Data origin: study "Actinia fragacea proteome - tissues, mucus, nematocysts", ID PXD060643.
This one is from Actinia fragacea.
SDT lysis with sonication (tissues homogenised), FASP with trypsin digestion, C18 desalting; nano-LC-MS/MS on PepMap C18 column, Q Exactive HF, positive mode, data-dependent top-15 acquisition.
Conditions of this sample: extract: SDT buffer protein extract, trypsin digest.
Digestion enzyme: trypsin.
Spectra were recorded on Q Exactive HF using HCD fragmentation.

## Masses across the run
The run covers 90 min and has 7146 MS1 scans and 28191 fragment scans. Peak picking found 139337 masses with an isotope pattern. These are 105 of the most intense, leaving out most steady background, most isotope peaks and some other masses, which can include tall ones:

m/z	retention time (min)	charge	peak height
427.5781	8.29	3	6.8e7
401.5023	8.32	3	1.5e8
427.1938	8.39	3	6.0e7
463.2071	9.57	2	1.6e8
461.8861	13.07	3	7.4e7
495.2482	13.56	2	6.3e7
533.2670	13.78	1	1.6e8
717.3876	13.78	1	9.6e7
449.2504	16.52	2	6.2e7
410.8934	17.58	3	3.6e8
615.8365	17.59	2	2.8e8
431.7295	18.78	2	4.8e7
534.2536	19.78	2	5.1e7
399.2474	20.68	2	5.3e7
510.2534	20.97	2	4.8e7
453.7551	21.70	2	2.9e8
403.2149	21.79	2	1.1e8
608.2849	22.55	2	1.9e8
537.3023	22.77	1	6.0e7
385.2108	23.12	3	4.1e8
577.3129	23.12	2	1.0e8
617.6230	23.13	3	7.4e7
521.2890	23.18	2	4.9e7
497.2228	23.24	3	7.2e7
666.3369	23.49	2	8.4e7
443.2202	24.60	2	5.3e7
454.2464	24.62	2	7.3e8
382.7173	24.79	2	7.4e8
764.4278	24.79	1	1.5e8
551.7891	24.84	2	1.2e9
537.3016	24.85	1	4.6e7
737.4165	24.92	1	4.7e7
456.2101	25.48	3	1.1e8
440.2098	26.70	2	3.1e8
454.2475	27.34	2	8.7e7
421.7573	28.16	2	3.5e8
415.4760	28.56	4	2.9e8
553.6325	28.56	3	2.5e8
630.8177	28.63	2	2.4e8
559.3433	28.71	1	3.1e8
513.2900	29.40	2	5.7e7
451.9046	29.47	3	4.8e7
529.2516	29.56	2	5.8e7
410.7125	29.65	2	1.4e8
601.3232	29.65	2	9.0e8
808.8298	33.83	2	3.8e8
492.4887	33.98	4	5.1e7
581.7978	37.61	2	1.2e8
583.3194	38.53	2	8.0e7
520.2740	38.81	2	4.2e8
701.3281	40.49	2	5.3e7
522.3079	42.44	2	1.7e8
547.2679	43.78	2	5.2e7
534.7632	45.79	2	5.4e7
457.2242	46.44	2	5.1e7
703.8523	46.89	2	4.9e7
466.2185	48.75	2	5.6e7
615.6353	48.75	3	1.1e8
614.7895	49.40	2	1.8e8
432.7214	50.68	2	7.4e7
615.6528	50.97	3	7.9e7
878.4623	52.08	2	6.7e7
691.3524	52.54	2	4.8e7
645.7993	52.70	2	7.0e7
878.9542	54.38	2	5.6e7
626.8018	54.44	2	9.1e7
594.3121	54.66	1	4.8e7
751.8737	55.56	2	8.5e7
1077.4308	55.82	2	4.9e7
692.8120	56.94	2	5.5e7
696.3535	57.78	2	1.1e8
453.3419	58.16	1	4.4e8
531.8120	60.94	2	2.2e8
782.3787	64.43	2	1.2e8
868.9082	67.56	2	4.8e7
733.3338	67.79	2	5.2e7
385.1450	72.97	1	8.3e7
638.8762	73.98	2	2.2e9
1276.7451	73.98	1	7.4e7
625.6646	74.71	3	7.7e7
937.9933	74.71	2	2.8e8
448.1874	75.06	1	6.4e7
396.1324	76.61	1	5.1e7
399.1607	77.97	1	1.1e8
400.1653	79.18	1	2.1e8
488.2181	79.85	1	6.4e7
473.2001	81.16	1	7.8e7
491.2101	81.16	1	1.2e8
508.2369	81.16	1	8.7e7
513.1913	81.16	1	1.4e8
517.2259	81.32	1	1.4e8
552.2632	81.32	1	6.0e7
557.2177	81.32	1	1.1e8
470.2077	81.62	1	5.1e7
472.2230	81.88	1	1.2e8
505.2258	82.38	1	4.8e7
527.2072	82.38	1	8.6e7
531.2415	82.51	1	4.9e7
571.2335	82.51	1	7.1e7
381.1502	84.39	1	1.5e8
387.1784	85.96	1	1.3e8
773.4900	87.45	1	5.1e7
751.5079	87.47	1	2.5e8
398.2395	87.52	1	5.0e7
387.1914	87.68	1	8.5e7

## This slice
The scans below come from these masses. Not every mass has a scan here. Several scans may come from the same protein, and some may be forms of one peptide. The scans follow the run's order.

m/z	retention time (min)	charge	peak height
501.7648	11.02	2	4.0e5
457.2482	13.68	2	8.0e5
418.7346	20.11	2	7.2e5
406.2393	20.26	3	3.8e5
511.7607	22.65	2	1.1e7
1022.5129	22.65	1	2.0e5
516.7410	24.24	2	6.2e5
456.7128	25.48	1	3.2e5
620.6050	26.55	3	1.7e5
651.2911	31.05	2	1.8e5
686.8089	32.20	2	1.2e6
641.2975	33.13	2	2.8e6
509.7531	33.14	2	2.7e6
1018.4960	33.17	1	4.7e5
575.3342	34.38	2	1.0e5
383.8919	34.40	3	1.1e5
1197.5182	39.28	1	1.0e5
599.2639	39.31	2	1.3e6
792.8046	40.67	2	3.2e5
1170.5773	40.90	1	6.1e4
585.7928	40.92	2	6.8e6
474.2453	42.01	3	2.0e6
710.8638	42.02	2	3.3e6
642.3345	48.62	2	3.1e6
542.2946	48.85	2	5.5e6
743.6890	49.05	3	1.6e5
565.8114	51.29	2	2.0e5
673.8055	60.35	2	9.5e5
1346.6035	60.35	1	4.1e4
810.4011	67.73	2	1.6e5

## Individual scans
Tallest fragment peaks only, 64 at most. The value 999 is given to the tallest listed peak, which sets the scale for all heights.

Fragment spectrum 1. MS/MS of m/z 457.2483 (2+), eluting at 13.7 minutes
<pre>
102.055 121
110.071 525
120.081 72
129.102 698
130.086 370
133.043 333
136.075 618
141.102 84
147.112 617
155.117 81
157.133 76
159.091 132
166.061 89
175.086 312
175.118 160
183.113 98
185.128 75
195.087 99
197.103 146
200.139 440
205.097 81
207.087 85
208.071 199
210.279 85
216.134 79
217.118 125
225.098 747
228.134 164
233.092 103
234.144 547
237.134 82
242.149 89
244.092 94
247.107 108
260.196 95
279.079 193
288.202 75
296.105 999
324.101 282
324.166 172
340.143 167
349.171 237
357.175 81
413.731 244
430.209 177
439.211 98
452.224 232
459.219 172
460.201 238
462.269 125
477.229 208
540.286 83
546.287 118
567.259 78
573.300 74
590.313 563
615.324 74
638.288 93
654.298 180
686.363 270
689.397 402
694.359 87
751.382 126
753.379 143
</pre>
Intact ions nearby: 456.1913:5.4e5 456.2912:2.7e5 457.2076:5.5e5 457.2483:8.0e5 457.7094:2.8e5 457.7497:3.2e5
Peptide: NLAMHVTK
Confidence: probable, 95%
Also possible: none
Protein: RNA-binding protein RO60 (LOC116296927, A0A6P8HZQ9, Actinia tenebrosa)
Peak annotations: {"immonium H": 110.07, "y1-H2O": 129.10, "y1-NH3": 130.09, "y1": 147.11, "a2": 200.14, "b2": 228.13, "b4": 430.21, "y5": 615.32, "y6": 686.36}

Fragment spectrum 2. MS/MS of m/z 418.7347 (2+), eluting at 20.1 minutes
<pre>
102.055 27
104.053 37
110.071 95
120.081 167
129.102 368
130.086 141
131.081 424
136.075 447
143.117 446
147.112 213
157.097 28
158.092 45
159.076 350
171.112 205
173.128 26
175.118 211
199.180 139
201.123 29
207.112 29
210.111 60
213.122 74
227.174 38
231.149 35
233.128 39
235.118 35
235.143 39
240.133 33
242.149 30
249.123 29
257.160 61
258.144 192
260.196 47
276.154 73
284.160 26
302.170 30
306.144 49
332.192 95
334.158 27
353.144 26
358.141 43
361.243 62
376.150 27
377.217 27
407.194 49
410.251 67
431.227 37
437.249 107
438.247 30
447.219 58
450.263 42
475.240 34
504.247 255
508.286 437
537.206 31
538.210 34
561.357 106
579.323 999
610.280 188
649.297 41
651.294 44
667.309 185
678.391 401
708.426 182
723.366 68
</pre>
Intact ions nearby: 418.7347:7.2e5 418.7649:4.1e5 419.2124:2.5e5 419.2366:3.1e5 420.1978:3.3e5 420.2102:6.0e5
Peptide: SAVAAYVR
Confidence: secure, 99%
Also possible: none
Protein: Mucin-5AC-like (LOC116293413, A0A6P8HLS4, Actinia tenebrosa)
Peak annotations: {"a2": 131.08, "immonium Y": 136.08, "internal-AV-CO": 143.12, "y1-NH3": 158.09, "b2": 159.08, "internal-AV": 171.11, "y1": 175.12, "b3-H2O": 240.13, "internal-AVA": 242.15, "y2-NH3": 257.16, "b3": 258.14, "internal-AAY": 306.14, "y3": 437.25, "y4": 508.29, "y5": 579.32, "y6": 678.39}

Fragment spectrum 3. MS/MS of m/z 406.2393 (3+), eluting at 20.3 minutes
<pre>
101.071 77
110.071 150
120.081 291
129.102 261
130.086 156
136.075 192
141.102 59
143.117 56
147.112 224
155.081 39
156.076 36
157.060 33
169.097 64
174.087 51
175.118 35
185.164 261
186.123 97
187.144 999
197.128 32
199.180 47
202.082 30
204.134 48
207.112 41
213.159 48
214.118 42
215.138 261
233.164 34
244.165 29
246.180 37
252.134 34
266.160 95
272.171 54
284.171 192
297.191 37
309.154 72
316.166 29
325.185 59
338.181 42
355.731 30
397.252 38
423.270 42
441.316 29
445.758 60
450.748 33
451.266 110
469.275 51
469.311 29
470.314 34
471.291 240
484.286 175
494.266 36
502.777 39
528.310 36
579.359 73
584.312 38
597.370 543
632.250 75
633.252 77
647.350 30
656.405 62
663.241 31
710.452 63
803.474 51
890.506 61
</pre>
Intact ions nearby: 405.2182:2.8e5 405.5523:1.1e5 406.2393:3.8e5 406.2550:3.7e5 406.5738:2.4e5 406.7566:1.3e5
Peptide: IVNSFK[+57.0215]PGAVK
Confidence: favoured, 75%
Also possible: another sequence or form, outside chance, 25%
Protein: Myophilin-like isoform X1 (LOC116302598, A0A6P8IMJ4, Actinia tenebrosa), if the peptide is right
Peak annotations: {"immonium F": 120.08, "y1-H2O": 129.10, "y1-NH3": 130.09, "y1": 147.11, "a2": 185.16, "b2": 213.16, "y2": 246.18, "internal-PGAV": 325.19, "y8++": 445.76, "b8++": 450.75, "y5": 471.29, "y9-NH3++": 494.27, "y9++": 502.78, "y6": 656.41, "y7": 803.47, "y8": 890.51}

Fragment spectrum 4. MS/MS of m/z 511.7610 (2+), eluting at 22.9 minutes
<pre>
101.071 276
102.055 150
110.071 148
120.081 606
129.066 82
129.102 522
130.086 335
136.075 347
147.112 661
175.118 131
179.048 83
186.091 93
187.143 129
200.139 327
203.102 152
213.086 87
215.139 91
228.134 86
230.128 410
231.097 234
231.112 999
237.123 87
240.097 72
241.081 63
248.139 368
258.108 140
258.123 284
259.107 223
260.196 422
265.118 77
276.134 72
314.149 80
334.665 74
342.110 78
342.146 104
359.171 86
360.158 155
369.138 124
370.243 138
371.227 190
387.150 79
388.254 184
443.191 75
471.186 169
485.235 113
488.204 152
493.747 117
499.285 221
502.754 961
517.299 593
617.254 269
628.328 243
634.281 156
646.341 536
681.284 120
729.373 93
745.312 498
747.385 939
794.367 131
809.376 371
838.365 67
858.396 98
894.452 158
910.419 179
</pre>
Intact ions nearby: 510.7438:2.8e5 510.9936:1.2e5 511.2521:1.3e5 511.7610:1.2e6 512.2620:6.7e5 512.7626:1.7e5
Peptide: QFTEEQLK
Confidence: secure, 99%
Also possible: none
Protein: Myophilin-like isoform X1 (LOC116302598, A0A6P8IMJ4, Actinia tenebrosa)
Peak annotations: {"a1": 101.07, "immonium E": 102.06, "immonium F": 120.08, "y1-H2O": 129.10, "y1-NH3": 130.09, "y1": 147.11, "internal-TE-CO": 203.10, "internal-TE-H2O": 213.09, "internal-TE": 231.10, "internal-EQ-H2O": 240.10, "a2": 248.14, "internal-EQ": 258.11, "b2-H2O": 258.12, "b2-NH3": 259.11, "y2": 260.20, "b2": 276.13, "b3-H2O": 359.17, "b3-NH3": 360.16, "internal-EEQ-H2O": 369.14, "y3-H2O": 370.24, "y3-NH3": 371.23, "internal-EEQ": 387.15, "y3": 388.25, "y4-H2O": 499.29, "precursor-H2O++": 502.75, "y4": 517.30, "b5-H2O": 617.25, "y5-H2O": 628.33, "y5": 646.34, "y6-H2O": 729.37, "b6-H2O": 745.31, "y6": 747.39, "b7-H2O": 858.40, "y7": 894.45}

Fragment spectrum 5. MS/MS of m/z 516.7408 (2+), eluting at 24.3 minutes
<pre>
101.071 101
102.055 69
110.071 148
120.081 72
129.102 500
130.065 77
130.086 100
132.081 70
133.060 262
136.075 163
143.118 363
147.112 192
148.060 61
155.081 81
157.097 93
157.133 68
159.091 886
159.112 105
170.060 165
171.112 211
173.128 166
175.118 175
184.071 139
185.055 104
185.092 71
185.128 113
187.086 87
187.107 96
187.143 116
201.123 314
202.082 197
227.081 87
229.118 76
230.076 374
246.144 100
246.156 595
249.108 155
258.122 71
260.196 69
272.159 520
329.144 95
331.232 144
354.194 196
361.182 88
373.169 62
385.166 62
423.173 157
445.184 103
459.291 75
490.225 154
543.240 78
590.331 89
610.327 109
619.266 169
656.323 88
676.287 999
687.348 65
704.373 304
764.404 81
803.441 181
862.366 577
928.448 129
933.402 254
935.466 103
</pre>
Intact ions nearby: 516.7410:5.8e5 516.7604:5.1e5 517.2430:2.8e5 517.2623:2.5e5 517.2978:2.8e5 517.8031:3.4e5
Peptide: VAWGEEDAR
Confidence: secure, 99%
Also possible: none
Protein: Myophilin-like isoform X1 (LOC116302598, A0A6P8IMJ4, Actinia tenebrosa)
Peak annotations: {"immonium E": 102.06, "a2": 143.12, "immonium W": 159.09, "b2": 171.11, "y1": 175.12, "y2": 246.16, "y3": 361.18, "y7-NH3++": 423.17, "y4": 490.23, "y5": 619.27, "y6": 676.29, "y7": 862.37, "y8": 933.40}

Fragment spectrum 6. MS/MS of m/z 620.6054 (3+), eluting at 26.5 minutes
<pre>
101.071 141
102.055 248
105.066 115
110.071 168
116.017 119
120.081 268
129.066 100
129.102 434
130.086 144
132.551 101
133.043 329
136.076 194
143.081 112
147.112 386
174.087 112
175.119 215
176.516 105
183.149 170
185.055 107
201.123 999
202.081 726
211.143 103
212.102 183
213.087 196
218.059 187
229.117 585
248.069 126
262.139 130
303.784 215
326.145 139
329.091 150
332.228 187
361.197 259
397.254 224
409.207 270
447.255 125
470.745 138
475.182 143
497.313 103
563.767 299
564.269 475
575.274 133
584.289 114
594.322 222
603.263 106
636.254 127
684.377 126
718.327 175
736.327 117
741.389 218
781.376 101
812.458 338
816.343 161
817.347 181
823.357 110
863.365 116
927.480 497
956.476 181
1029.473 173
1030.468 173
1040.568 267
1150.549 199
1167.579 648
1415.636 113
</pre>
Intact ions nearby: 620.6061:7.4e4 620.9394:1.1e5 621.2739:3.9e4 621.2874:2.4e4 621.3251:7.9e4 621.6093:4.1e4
Peptide: VEGC[+57.0215]SC[+57.0215]PNNTFFDGKK
Confidence: secure, 99%
Also possible: none
Protein: Mucin-5AC-like (LOC116293413, A0A6P8HLS4, Actinia tenebrosa)
Peak annotations: {"immonium E": 102.06, "immonium F": 120.08, "y1-H2O": 129.10, "y1-NH3": 130.09, "immonium C(cam)": 133.04, "y1": 147.11, "a2": 201.12, "b2": 229.12, "internal-PNN": 326.15, "y3": 332.23, "y4": 447.26, "y10++": 584.29, "y5": 594.32, "y6": 741.39, "y14++": 816.34, "y8": 956.48, "y10-NH3": 1150.55, "y10": 1167.58}

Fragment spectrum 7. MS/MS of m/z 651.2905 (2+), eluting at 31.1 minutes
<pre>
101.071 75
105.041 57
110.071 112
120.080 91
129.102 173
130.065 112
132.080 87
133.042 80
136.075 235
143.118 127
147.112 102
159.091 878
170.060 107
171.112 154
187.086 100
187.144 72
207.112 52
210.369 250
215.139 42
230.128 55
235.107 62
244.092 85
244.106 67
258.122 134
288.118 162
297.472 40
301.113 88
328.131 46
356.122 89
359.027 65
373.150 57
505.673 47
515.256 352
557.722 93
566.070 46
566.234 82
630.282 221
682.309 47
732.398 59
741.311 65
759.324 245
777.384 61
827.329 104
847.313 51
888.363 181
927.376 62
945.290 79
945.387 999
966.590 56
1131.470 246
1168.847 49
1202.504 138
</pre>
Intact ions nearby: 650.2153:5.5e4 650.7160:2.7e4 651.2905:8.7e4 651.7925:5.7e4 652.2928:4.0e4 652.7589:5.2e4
Compared with scan 5, the neutral mass is about 269.10 Da heavier. Shared peaks include scan 5's b2. Moved by the same mass: scan 5's y2 to 515.26 (y5 here), y3 to 630.28 (y6 here), y4 to 759.32 (y7 here), y5 to 888.36 (y8 here), y6 to 945.39 (y9 here).
Peptide: VAWGEEDARPGD
Confidence: secure, 99%
Also possible: none
Protein: Myophilin-like isoform X1 (LOC116302598, A0A6P8IMJ4, Actinia tenebrosa)
Peak annotations: {"a2": 143.12, "immonium W": 159.09, "b2": 171.11, "internal-AW-CO": 230.13, "internal-WG": 244.11, "internal-AW": 258.12, "y3": 288.12, "internal-WGE": 373.15, "y5": 515.26, "y10-NH3++": 557.72, "y10++": 566.23, "y6": 630.28, "y7-H2O": 741.31, "y7": 759.32, "y8": 888.36, "y9-H2O": 927.38, "y9": 945.39, "y10": 1131.47, "y11": 1202.50}

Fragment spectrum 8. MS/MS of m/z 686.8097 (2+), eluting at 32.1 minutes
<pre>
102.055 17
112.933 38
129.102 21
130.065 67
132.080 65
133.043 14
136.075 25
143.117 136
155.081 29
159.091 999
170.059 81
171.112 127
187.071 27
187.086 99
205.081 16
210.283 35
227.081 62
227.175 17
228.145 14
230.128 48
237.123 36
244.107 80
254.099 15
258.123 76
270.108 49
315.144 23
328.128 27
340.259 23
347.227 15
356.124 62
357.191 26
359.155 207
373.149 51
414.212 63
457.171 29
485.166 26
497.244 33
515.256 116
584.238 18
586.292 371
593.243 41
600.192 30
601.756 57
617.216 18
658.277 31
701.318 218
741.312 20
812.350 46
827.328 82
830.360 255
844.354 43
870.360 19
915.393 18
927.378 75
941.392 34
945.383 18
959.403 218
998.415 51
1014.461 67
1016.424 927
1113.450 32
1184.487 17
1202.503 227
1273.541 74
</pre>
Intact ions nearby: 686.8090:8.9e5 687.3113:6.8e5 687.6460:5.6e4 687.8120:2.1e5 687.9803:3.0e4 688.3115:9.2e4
Relative to scan 7, the neutral mass is about 71.04 Da heavier. The peaks in common include that scan's b2. Shifted by that mass: that scan's y3 to 359.16 (y4 here), y5 to 586.29 (y6 here), y6 to 701.32 (y7 here), y7 to 830.36 (y8 here), y8 to 959.40 (y9 here).
Peptide: VAWGEEDARPGDA
Confidence: secure, 99%
Also possible: none
Protein: Myophilin-like isoform X1 (LOC116302598, A0A6P8IMJ4, Actinia tenebrosa)
Peak annotations: {"immonium E": 102.06, "a2": 143.12, "internal-PG": 155.08, "immonium W": 159.09, "b2": 171.11, "y2-H2O": 187.07, "y2": 205.08, "internal-AR": 228.15, "internal-AW-CO": 230.13, "internal-WG": 244.11, "internal-AW": 258.12, "internal-PGD": 270.11, "internal-AWG": 315.14, "b3": 357.19, "y4": 359.16, "internal-WGE": 373.15, "b4": 414.21, "y5-H2O": 497.24, "y5": 515.26, "y6": 586.29, "y11-NH3++": 593.24, "y11++": 601.76, "y7": 701.32, "y8-H2O": 812.35, "y8": 830.36, "y9-H2O": 941.39, "y9": 959.40, "y10-H2O": 998.42, "b9": 1014.46, "y10": 1016.42, "y11-H2O": 1184.49, "y11": 1202.50, "y12": 1273.54}

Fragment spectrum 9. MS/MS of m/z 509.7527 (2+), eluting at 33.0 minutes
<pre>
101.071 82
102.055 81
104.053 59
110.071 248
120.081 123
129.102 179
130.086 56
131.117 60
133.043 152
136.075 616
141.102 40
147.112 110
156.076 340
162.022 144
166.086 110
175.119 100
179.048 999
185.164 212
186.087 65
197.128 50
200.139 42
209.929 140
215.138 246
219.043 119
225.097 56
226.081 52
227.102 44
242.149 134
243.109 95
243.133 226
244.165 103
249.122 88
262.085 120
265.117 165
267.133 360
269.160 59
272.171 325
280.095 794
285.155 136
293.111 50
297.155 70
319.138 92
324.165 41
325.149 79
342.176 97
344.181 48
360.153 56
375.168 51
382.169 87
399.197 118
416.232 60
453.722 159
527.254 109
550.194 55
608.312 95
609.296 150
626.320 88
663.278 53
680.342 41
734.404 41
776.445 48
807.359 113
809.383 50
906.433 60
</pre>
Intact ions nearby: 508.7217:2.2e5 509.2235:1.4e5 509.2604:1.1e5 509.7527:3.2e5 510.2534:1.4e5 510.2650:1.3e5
Peptide: QNVGQVITC[+57.0215]
Confidence: secure, 99%
Also possible: none
Protein: Myophilin-like isoform X1 (LOC116302598, A0A6P8IMJ4, Actinia tenebrosa)
Peak annotations: {"a1": 101.07, "immonium C(cam)": 133.04, "y1": 179.05, "b2-H2O": 225.10, "b2-NH3": 226.08, "b2": 243.11, "y2-H2O": 262.09, "y2": 280.10, "internal-VGQ": 285.16, "b3-H2O": 324.17, "b3-NH3": 325.15, "b3": 342.18, "y3-H2O": 375.17, "b4-NH3": 382.17, "b4": 399.20, "b5": 527.25, "b6-H2O": 608.31, "b6-NH3": 609.30, "b6": 626.32}

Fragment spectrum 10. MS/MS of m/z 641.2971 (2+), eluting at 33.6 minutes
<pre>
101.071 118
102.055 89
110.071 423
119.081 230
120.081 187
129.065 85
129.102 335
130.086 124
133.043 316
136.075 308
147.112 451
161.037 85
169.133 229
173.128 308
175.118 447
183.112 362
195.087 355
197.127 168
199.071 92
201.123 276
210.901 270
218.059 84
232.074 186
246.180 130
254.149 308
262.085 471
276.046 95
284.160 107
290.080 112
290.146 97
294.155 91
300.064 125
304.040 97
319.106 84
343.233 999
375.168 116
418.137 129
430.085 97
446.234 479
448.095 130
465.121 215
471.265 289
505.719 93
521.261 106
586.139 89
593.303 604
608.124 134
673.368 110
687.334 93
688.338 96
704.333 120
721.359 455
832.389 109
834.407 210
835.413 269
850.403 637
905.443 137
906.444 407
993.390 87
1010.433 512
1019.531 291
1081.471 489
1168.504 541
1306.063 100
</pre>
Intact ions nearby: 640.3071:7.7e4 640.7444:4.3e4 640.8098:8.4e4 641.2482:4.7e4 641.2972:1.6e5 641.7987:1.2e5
Peptide: LSAC[+57.0215]EQFGVDR
Confidence: secure, 99%
Also possible: none
Protein: Myophilin-like isoform X1 (LOC116302598, A0A6P8IMJ4, Actinia tenebrosa)
Peak annotations: {"immonium Q": 101.07, "immonium E": 102.06, "immonium F": 120.08, "immonium C(cam)": 133.04, "a2": 173.13, "y1": 175.12, "b2-H2O": 183.11, "b2": 201.12, "b3-H2O": 254.15, "y2": 290.15, "internal-SAC[+57.0215]": 319.11, "internal-C[+57.0215]EQ": 418.14, "y4": 446.23, "y8++": 505.72, "y5": 593.30, "y6-NH3": 704.33, "y6": 721.36, "y7-H2O": 832.39, "y7": 850.40, "y8": 1010.43, "y9": 1081.47, "y10": 1168.50}

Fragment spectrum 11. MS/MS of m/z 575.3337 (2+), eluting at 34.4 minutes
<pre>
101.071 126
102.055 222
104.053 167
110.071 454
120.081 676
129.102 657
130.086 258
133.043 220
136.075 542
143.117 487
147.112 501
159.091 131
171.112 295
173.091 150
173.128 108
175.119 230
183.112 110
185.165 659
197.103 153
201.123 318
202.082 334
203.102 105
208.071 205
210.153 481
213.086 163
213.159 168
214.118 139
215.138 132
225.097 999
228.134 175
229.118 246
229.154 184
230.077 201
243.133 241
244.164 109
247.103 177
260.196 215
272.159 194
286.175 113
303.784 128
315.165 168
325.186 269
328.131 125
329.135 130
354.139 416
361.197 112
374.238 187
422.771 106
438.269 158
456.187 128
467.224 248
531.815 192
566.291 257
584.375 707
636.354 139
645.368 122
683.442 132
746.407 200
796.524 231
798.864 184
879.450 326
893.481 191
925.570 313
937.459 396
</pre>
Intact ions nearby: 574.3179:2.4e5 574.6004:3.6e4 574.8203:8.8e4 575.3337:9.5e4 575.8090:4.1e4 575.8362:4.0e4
Peptide: SHELVPINIK
Confidence: secure, 99%
Also possible: none
Protein: RNA-binding protein RO60 (LOC116296927, A0A6P8HZQ9, Actinia tenebrosa)
Peak annotations: {"immonium E": 102.06, "immonium H": 110.07, "y1-H2O": 129.10, "y1-NH3": 130.09, "y1": 147.11, "a2": 197.10, "b2": 225.10, "y2": 260.20, "internal-PIN": 325.19, "b3": 354.14, "y3": 374.24, "internal-PINI": 438.27, "b4": 467.22, "y9++": 531.82, "b5": 566.29, "y5": 584.38, "y6": 683.44, "y7": 796.52, "y8": 925.57}

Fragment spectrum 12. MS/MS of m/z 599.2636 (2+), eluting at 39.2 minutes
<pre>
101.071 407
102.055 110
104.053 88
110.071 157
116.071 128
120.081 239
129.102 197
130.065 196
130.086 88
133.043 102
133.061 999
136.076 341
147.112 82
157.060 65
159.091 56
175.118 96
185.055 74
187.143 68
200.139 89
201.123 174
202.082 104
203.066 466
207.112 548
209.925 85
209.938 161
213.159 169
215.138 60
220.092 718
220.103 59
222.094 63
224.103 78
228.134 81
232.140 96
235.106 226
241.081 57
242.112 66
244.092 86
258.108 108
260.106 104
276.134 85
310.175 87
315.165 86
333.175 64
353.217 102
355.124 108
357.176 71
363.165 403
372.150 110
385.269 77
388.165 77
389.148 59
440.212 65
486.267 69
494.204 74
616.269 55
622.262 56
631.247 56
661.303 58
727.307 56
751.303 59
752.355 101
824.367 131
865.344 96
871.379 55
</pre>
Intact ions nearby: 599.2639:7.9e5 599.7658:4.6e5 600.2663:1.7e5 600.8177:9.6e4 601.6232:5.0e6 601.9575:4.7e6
Peptide: SFQMQENISN
Confidence: secure, 99%
Also possible: none
Protein: Myophilin-like isoform X1 (LOC116302598, A0A6P8IMJ4, Actinia tenebrosa)
Peak annotations: {"immonium Q": 101.07, "immonium E": 102.06, "immonium M": 104.05, "immonium F": 120.08, "y1": 133.06, "internal-NI-CO": 200.14, "internal-IS": 201.12, "y2-H2O": 202.08, "y2-NH3": 203.07, "a2": 207.11, "y2": 220.09, "internal-NI": 228.13, "b2": 235.11, "internal-EN": 244.09, "internal-QE": 258.11, "internal-QM": 260.11, "internal-FQ": 276.13, "y3-H2O": 315.17, "y3": 333.18, "internal-ENI": 357.18, "b3": 363.17, "internal-QEN": 372.15, "internal-QMQ": 388.17, "internal-MQE": 389.15, "b4": 494.20, "b5": 622.26, "b6": 751.30, "b7": 865.34}

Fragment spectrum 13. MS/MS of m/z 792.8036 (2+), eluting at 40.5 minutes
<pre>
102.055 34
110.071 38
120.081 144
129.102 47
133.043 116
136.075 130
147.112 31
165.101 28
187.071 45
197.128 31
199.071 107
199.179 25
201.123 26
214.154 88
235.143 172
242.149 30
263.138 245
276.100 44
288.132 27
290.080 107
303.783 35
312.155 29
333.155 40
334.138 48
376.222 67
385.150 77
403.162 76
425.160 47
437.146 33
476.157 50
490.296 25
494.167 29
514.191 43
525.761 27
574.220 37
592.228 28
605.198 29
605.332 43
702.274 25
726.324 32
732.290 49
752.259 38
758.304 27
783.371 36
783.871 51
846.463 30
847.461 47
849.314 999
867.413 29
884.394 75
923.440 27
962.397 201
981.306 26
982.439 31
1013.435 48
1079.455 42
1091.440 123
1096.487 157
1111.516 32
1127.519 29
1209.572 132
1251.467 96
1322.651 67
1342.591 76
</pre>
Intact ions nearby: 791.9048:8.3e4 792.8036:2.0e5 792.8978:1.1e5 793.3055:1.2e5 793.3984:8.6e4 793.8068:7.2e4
Peptide: EGFC[+57.0215]ELPC[+57.0215]C[+57.0215]RPC[+57.0215]
Confidence: secure, 99%
Also possible: none
Protein: Mucin-5AC-like (LOC116293413, A0A6P8HLS4, Actinia tenebrosa)
Peak annotations: {"a1": 102.06, "immonium F": 120.08, "immonium C(cam)": 133.04, "b2": 187.07, "y2": 276.10, "internal-C[+57.0215]E": 290.08, "b3": 334.14, "internal-C[+57.0215]EL-H2O": 385.15, "internal-C[+57.0215]EL": 403.16, "y6++": 425.16, "internal-FC[+57.0215]E": 437.15, "b4-H2O": 476.16, "b4": 494.17, "y4-H2O": 574.22, "y4": 592.23, "b5-H2O": 605.20, "y5": 752.26, "y6": 849.31, "y7": 962.40, "y8": 1091.44, "y9": 1251.47}

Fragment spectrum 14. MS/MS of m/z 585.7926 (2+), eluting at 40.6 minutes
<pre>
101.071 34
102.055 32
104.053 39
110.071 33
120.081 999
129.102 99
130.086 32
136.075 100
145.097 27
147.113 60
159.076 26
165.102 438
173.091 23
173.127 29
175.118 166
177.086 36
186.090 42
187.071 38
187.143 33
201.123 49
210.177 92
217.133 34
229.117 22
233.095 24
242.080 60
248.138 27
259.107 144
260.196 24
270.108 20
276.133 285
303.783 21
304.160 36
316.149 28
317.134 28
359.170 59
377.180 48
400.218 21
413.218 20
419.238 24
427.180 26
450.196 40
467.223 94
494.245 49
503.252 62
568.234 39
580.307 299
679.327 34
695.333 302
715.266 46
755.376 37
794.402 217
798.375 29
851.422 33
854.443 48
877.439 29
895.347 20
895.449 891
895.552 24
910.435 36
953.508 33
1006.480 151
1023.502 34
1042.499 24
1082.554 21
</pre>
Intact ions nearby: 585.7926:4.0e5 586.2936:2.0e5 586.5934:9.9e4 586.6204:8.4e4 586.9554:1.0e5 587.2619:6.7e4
Peptide: FQTVDLYER
Confidence: secure, 99%
Also possible: none
Protein: Myophilin-like isoform X1 (LOC116302598, A0A6P8IMJ4, Actinia tenebrosa)
Peak annotations: {"immonium Q": 101.07, "immonium E": 102.06, "immonium F": 120.08, "immonium Y": 136.08, "internal-TV-CO": 173.13, "y1": 175.12, "internal-TV": 201.12, "internal-DL": 229.12, "a2": 248.14, "b2-NH3": 259.11, "b2": 276.13, "y2": 304.16, "internal-TVD": 316.15, "b3-H2O": 359.17, "b3": 377.18, "y3-NH3": 450.20, "y3": 467.22, "y8-H2O++": 503.25, "y4": 580.31, "y5": 695.33, "y6": 794.40, "y7-H2O": 877.44, "y7": 895.45, "y8-NH3": 1006.48, "y8": 1023.50}

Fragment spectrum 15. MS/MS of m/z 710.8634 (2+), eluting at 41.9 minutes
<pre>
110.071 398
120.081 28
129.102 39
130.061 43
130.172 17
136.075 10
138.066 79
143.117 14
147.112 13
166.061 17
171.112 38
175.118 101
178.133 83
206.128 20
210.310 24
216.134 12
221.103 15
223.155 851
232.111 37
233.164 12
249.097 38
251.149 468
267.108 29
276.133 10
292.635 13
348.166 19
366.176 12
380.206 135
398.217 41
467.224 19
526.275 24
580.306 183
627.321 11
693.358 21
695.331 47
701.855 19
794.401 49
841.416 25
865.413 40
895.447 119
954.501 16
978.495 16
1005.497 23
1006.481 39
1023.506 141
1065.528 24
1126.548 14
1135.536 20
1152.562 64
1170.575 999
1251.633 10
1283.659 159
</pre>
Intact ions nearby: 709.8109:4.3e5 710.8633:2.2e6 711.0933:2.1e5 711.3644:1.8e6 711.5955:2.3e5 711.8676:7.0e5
Against scan 14, the neutral mass is about 250.14 Da heavier. The peaks in common include scan 14's y1, y3, y4, y5, y6, y7 and y8. Shifted by that mass: scan 14's b2 to 526.28 (b4 here), b3 to 627.32 (b5 here).
Peptide: HIFQTVDLYER
Confidence: secure, 99%
Also possible: none
Protein: Myophilin-like isoform X1 (LOC116302598, A0A6P8IMJ4, Actinia tenebrosa)
Peak annotations: {"immonium H": 110.07, "immonium F": 120.08, "immonium Y": 136.08, "y1": 175.12, "a2": 223.16, "b2": 251.15, "internal-FQ": 276.13, "y5++": 348.17, "b3-H2O": 380.21, "b3": 398.22, "y3": 467.22, "b4": 526.28, "y4": 580.31, "b5": 627.32, "y5": 695.33, "precursor-H2O++": 701.86, "y6": 794.40, "b7": 841.42, "y7": 895.45, "b8": 954.50, "y8-H2O": 1005.50, "y8-NH3": 1006.48, "y8": 1023.51, "y9-H2O": 1152.56, "y9": 1170.58, "y10": 1283.66}

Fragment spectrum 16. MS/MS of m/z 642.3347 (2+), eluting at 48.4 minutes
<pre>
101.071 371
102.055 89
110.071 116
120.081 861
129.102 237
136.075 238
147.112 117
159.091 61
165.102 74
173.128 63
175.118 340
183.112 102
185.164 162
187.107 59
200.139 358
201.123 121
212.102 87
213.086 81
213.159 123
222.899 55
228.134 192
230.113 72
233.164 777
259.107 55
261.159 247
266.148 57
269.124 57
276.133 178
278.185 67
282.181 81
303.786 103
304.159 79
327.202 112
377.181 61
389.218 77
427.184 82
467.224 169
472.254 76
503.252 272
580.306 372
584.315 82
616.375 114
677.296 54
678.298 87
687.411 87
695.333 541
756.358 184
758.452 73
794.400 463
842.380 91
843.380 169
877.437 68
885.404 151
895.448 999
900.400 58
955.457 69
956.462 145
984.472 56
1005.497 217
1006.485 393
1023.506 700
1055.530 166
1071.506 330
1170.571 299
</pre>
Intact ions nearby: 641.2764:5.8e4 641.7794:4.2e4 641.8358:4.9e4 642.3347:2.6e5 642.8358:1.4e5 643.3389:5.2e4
Compared with scan 14, this peptide measures about 113.08 Da heavier. The peaks in common include that scan's y1, y2, y3, y4, y5, y6, y7 and y8. Moved by the same mass: that scan's b2 to 389.22 (b3 here).
Peptide: IFQTVDLYER
Confidence: secure, 99%
Also possible: none
Protein: Myophilin-like isoform X1 (LOC116302598, A0A6P8IMJ4, Actinia tenebrosa)
Peak annotations: {"immonium Q": 101.07, "immonium E": 102.06, "immonium F": 120.08, "immonium Y": 136.08, "internal-TV-CO": 173.13, "y1": 175.12, "internal-TV-H2O": 183.11, "internal-TV": 201.12, "internal-QT-H2O": 212.10, "internal-QT": 230.11, "a2": 233.16, "b2": 261.16, "internal-FQ": 276.13, "y2": 304.16, "internal-FQT": 377.18, "b3": 389.22, "y3": 467.22, "b4-H2O": 472.25, "y8-H2O++": 503.25, "y4": 580.31, "y5": 695.33, "y6": 794.40, "y7-H2O": 877.44, "y7": 895.45, "y8-H2O": 1005.50, "y8-NH3": 1006.49, "y8": 1023.51, "y9": 1170.57}

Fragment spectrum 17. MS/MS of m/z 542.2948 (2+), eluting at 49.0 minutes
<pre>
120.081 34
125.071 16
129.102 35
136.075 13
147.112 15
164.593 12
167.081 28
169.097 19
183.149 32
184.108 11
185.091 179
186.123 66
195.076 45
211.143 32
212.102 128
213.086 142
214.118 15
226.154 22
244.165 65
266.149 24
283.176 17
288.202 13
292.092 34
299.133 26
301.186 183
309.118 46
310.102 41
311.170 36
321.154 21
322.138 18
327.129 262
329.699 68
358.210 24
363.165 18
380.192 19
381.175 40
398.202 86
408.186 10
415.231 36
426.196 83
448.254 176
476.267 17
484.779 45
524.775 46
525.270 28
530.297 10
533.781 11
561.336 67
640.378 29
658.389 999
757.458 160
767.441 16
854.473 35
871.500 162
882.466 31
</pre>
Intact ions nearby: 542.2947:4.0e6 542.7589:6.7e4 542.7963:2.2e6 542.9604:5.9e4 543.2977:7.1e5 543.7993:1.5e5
Peptide: DPNVPLFGPK
Confidence: secure, 99%
Also possible: none
Protein: Myophilin-like isoform X1 (LOC116302598, A0A6P8IMJ4, Actinia tenebrosa)
Peak annotations: {"immonium F": 120.08, "y1-H2O": 129.10, "y1": 147.11, "internal-PL-CO": 183.15, "internal-PN-CO": 184.11, "a2": 185.09, "internal-NV-CO": 186.12, "b2-H2O": 195.08, "internal-PL": 211.14, "internal-PN": 212.10, "b2": 213.09, "internal-NV": 214.12, "y2-H2O": 226.15, "y2": 244.17, "y3-H2O": 283.18, "a3": 299.13, "y3": 301.19, "b3-H2O": 309.12, "b3-NH3": 310.10, "internal-PNV": 311.17, "b3": 327.13, "y6++": 329.70, "internal-PLF": 358.21, "a4": 398.20, "b4-H2O": 408.19, "internal-PLFG": 415.23, "b4": 426.20, "y4": 448.25, "y9-NH3++": 476.27, "y9++": 484.78, "precursor-NH3++": 533.78, "y5": 561.34, "y6": 658.39, "y7": 757.46, "y8-NH3": 854.47, "y8": 871.50}

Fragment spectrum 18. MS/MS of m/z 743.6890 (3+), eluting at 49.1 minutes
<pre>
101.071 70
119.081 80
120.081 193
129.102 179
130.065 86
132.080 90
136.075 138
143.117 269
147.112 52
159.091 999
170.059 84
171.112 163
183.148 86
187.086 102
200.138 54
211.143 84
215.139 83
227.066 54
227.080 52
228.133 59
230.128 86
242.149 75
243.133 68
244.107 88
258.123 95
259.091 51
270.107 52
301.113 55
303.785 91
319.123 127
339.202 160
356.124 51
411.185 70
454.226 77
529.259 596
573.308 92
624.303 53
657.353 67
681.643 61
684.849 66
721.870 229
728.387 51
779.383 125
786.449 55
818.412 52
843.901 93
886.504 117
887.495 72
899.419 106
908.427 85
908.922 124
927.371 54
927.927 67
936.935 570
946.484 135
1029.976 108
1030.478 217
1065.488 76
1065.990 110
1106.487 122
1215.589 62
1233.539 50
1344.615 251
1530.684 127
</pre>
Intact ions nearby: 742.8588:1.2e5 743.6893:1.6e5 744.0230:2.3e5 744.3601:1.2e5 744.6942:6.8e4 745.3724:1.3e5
Against scan 8, this peptide measures about 856.44 Da heavier. The peaks in common include that scan's b2. Shifted by that mass, divided by the ion's charge: scan 8's y4 to 1215.59 (y12 here), y11++ to 1029.98 (y19++ here).
Peptide: VAWGEEDARPGDAFAKPLQDG
Confidence: secure, 99%
Also possible: none
Protein: Myophilin-like isoform X1 (LOC116302598, A0A6P8IMJ4, Actinia tenebrosa)
Peak annotations: {"immonium Q": 101.07, "immonium F": 120.08, "a2": 143.12, "immonium W": 159.09, "b2": 171.11, "internal-PL-CO": 183.15, "internal-AK": 200.14, "internal-PL": 211.14, "internal-AW-CO": 230.13, "internal-LQ": 242.15, "internal-WG": 244.11, "internal-AW": 258.12, "internal-EE": 259.09, "internal-PGD": 270.11, "y3-H2O": 301.11, "y3": 319.12, "internal-PLQ": 339.20, "internal-PLQD": 454.23, "y5": 529.26, "y6": 657.35, "y14++": 721.87, "y7": 728.39, "y15++": 779.38, "y16++": 843.90, "b17++": 899.42, "y17++": 908.43, "y17++ M+1": 908.92, "y18-H2O++": 927.93, "y18++": 936.94, "y9": 946.48, "y19++": 1029.98, "y19++ M+1": 1030.48, "y20++": 1065.49, "y20++ M+1": 1065.99, "y12": 1215.59}

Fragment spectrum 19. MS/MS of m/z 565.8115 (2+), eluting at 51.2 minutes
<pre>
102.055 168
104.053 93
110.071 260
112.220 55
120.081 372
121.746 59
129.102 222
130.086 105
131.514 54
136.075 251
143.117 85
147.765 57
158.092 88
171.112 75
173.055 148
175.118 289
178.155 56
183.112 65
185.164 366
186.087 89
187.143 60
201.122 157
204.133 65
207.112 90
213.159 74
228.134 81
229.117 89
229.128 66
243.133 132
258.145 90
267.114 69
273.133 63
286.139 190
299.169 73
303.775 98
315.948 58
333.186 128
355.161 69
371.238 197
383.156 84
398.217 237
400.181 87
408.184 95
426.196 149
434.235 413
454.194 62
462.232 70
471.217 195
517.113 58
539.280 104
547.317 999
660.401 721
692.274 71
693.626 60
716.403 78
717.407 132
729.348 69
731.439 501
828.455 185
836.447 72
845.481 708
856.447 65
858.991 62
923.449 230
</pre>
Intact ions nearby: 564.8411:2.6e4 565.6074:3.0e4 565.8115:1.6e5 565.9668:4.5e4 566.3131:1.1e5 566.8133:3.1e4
Peptide: DGLNAILTSAR
Confidence: secure, 99%
Also possible: none
Protein: Stress-induced-phosphoprotein 1 (LOC116296946, A0A6P8I070, Actinia tenebrosa)
Peak annotations: {"internal-GL-CO": 143.12, "y1-NH3": 158.09, "internal-GL": 171.11, "b2": 173.06, "y1": 175.12, "internal-NA": 186.09, "internal-LN": 228.13, "y2-NH3": 229.13, "a3": 258.15, "b3": 286.14, "internal-LNA": 299.17, "y3": 333.19, "b4-NH3": 383.16, "b4": 400.18, "y4": 434.24, "b5-NH3": 454.19, "b5": 471.22, "y5": 547.32, "y6": 660.40, "y7": 731.44, "y8-NH3": 828.46, "y8": 845.48}

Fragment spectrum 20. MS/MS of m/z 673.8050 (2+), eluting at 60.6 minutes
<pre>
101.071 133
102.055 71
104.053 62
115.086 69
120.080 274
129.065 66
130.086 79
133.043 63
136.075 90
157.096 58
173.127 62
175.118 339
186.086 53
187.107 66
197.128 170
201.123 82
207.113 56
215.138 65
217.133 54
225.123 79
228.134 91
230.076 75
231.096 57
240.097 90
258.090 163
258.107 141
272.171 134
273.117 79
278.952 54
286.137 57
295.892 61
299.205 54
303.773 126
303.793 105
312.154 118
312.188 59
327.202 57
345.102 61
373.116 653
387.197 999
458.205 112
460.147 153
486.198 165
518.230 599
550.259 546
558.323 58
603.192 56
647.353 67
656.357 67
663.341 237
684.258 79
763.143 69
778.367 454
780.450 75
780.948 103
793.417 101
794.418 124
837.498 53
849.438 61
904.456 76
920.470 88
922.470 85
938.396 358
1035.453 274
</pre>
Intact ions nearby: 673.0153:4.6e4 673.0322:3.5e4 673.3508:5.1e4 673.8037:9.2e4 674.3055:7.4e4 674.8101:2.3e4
Peptide: [-17.0265]-QISPC[+57.0215]DLYPDR
Confidence: secure, 99%
Also possible: none
Protein: Mucin-5AC-like (LOC116293413, A0A6P8HLS4, Actinia tenebrosa)
Peak annotations: {"immonium Q": 101.07, "immonium C(cam)": 133.04, "immonium Y": 136.08, "internal-IS-CO": 173.13, "y1": 175.12, "a2": 197.13, "internal-IS": 201.12, "b2-H2O": 207.11, "b2": 225.12, "internal-PC[+57.0215]": 258.09, "y2-NH3": 273.12, "b3": 312.15, "internal-PC[+57.0215]D": 373.12, "y3": 387.20, "internal-ISPC[+57.0215]": 458.21, "internal-SPC[+57.0215]D": 460.15, "internal-PC[+57.0215]DL": 486.20, "y8++": 518.23, "y4": 550.26, "y5": 663.34, "b6": 684.26, "y6": 778.37, "y7": 938.40, "y8": 1035.45}

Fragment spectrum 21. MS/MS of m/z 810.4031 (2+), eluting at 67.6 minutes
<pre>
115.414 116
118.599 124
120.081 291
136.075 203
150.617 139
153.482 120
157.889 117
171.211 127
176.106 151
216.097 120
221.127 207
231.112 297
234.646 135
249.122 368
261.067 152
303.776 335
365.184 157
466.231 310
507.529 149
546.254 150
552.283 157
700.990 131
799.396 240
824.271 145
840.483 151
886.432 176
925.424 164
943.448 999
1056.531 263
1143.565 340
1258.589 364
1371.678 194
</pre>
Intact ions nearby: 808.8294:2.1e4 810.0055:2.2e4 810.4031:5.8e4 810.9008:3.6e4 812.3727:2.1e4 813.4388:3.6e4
Peptide: FTLDSLGSGLYTSMK
Confidence: secure, 99%
Also possible: none
Protein: Hemicentin-2-like (LOC116292694, A0A6P8HTE5, Actinia tenebrosa)
Peak annotations: {"immonium F": 120.08, "immonium Y": 136.08, "a2": 221.13, "b2-H2O": 231.11, "b2": 249.12, "y3": 365.18, "y4": 466.23, "b5-H2O": 546.25, "y7": 799.40, "y8": 886.43, "y9": 943.45, "y10": 1056.53, "y11": 1143.57, "y12": 1258.59, "y13": 1371.68}

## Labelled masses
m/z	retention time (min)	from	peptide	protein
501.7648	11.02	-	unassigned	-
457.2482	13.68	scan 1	NLAMHVTK	RNA-binding protein RO60 (A0A6P8HZQ9)
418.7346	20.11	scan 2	SAVAAYVR	Mucin-5AC-like (A0A6P8HLS4)
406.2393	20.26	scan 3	IVNSFK[+57.0215]PGAVK (uncertain)	Myophilin-like isoform X1 (A0A6P8IMJ4), if the peptide is right
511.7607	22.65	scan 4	QFTEEQLK	Myophilin-like isoform X1 (A0A6P8IMJ4)
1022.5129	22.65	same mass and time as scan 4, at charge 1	QFTEEQLK	Myophilin-like isoform X1 (A0A6P8IMJ4)
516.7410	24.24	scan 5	VAWGEEDAR	Myophilin-like isoform X1 (A0A6P8IMJ4)
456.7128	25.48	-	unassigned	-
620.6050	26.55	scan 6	VEGC[+57.0215]SC[+57.0215]PNNTFFDGKK	Mucin-5AC-like (A0A6P8HLS4)
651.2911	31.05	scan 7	VAWGEEDARPGD	Myophilin-like isoform X1 (A0A6P8IMJ4)
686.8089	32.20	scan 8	VAWGEEDARPGDA	Myophilin-like isoform X1 (A0A6P8IMJ4)
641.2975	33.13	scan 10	LSAC[+57.0215]EQFGVDR	Myophilin-like isoform X1 (A0A6P8IMJ4)
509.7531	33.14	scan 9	QNVGQVITC[+57.0215]	Myophilin-like isoform X1 (A0A6P8IMJ4)
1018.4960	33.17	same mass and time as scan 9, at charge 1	QNVGQVITC[+57.0215]	Myophilin-like isoform X1 (A0A6P8IMJ4)
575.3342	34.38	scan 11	SHELVPINIK	RNA-binding protein RO60 (A0A6P8HZQ9)
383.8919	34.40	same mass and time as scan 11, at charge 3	SHELVPINIK	RNA-binding protein RO60 (A0A6P8HZQ9)
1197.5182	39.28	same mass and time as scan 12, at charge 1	SFQMQENISN	Myophilin-like isoform X1 (A0A6P8IMJ4)
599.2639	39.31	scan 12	SFQMQENISN	Myophilin-like isoform X1 (A0A6P8IMJ4)
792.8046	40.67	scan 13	EGFC[+57.0215]ELPC[+57.0215]C[+57.0215]RPC[+57.0215]	Mucin-5AC-like (A0A6P8HLS4)
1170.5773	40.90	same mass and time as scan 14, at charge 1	FQTVDLYER	Myophilin-like isoform X1 (A0A6P8IMJ4)
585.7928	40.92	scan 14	FQTVDLYER	Myophilin-like isoform X1 (A0A6P8IMJ4)
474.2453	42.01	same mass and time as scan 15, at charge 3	HIFQTVDLYER	Myophilin-like isoform X1 (A0A6P8IMJ4)
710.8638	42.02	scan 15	HIFQTVDLYER	Myophilin-like isoform X1 (A0A6P8IMJ4)
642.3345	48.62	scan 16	IFQTVDLYER	Myophilin-like isoform X1 (A0A6P8IMJ4)
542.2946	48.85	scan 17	DPNVPLFGPK	Myophilin-like isoform X1 (A0A6P8IMJ4)
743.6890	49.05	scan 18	VAWGEEDARPGDAFAKPLQDG	Myophilin-like isoform X1 (A0A6P8IMJ4)
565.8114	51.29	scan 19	DGLNAILTSAR	Stress-induced-phosphoprotein 1 (A0A6P8I070)
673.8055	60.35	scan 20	[-17.0265]-QISPC[+57.0215]DLYPDR	Mucin-5AC-like (A0A6P8HLS4)
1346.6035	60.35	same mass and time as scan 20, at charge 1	[-17.0265]-QISPC[+57.0215]DLYPDR	Mucin-5AC-like (A0A6P8HLS4)
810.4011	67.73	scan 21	FTLDSLGSGLYTSMK	Hemicentin-2-like (A0A6P8HTE5)

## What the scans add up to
- Scans 1 and 11: 2 peptides of RNA-binding protein RO60 (LOC116296927, A0A6P8HZQ9, Actinia tenebrosa). These scans cover residues 178-185 and 433-442 of its 556 residues.
- Scans 2, 6, 13 and 20: 4 peptides of Mucin-5AC-like (LOC116293413, A0A6P8HLS4, Actinia tenebrosa). These scans cover residues 1585-1595, 1646-1653, 1667-1678 and 1714-1729 of its 1848 residues.
- Scans 4, 5, 7, 8, 9, 10, 12, 14, 15, 16, 17 and 18: 12 peptides of Myophilin-like isoform X1 (LOC116302598, A0A6P8IMJ4, Actinia tenebrosa). These scans cover residues 42-62, 86-95, 97-107, 109-128, 140-149 and 157-164 of its 171 residues. Scan 3 may belong here too.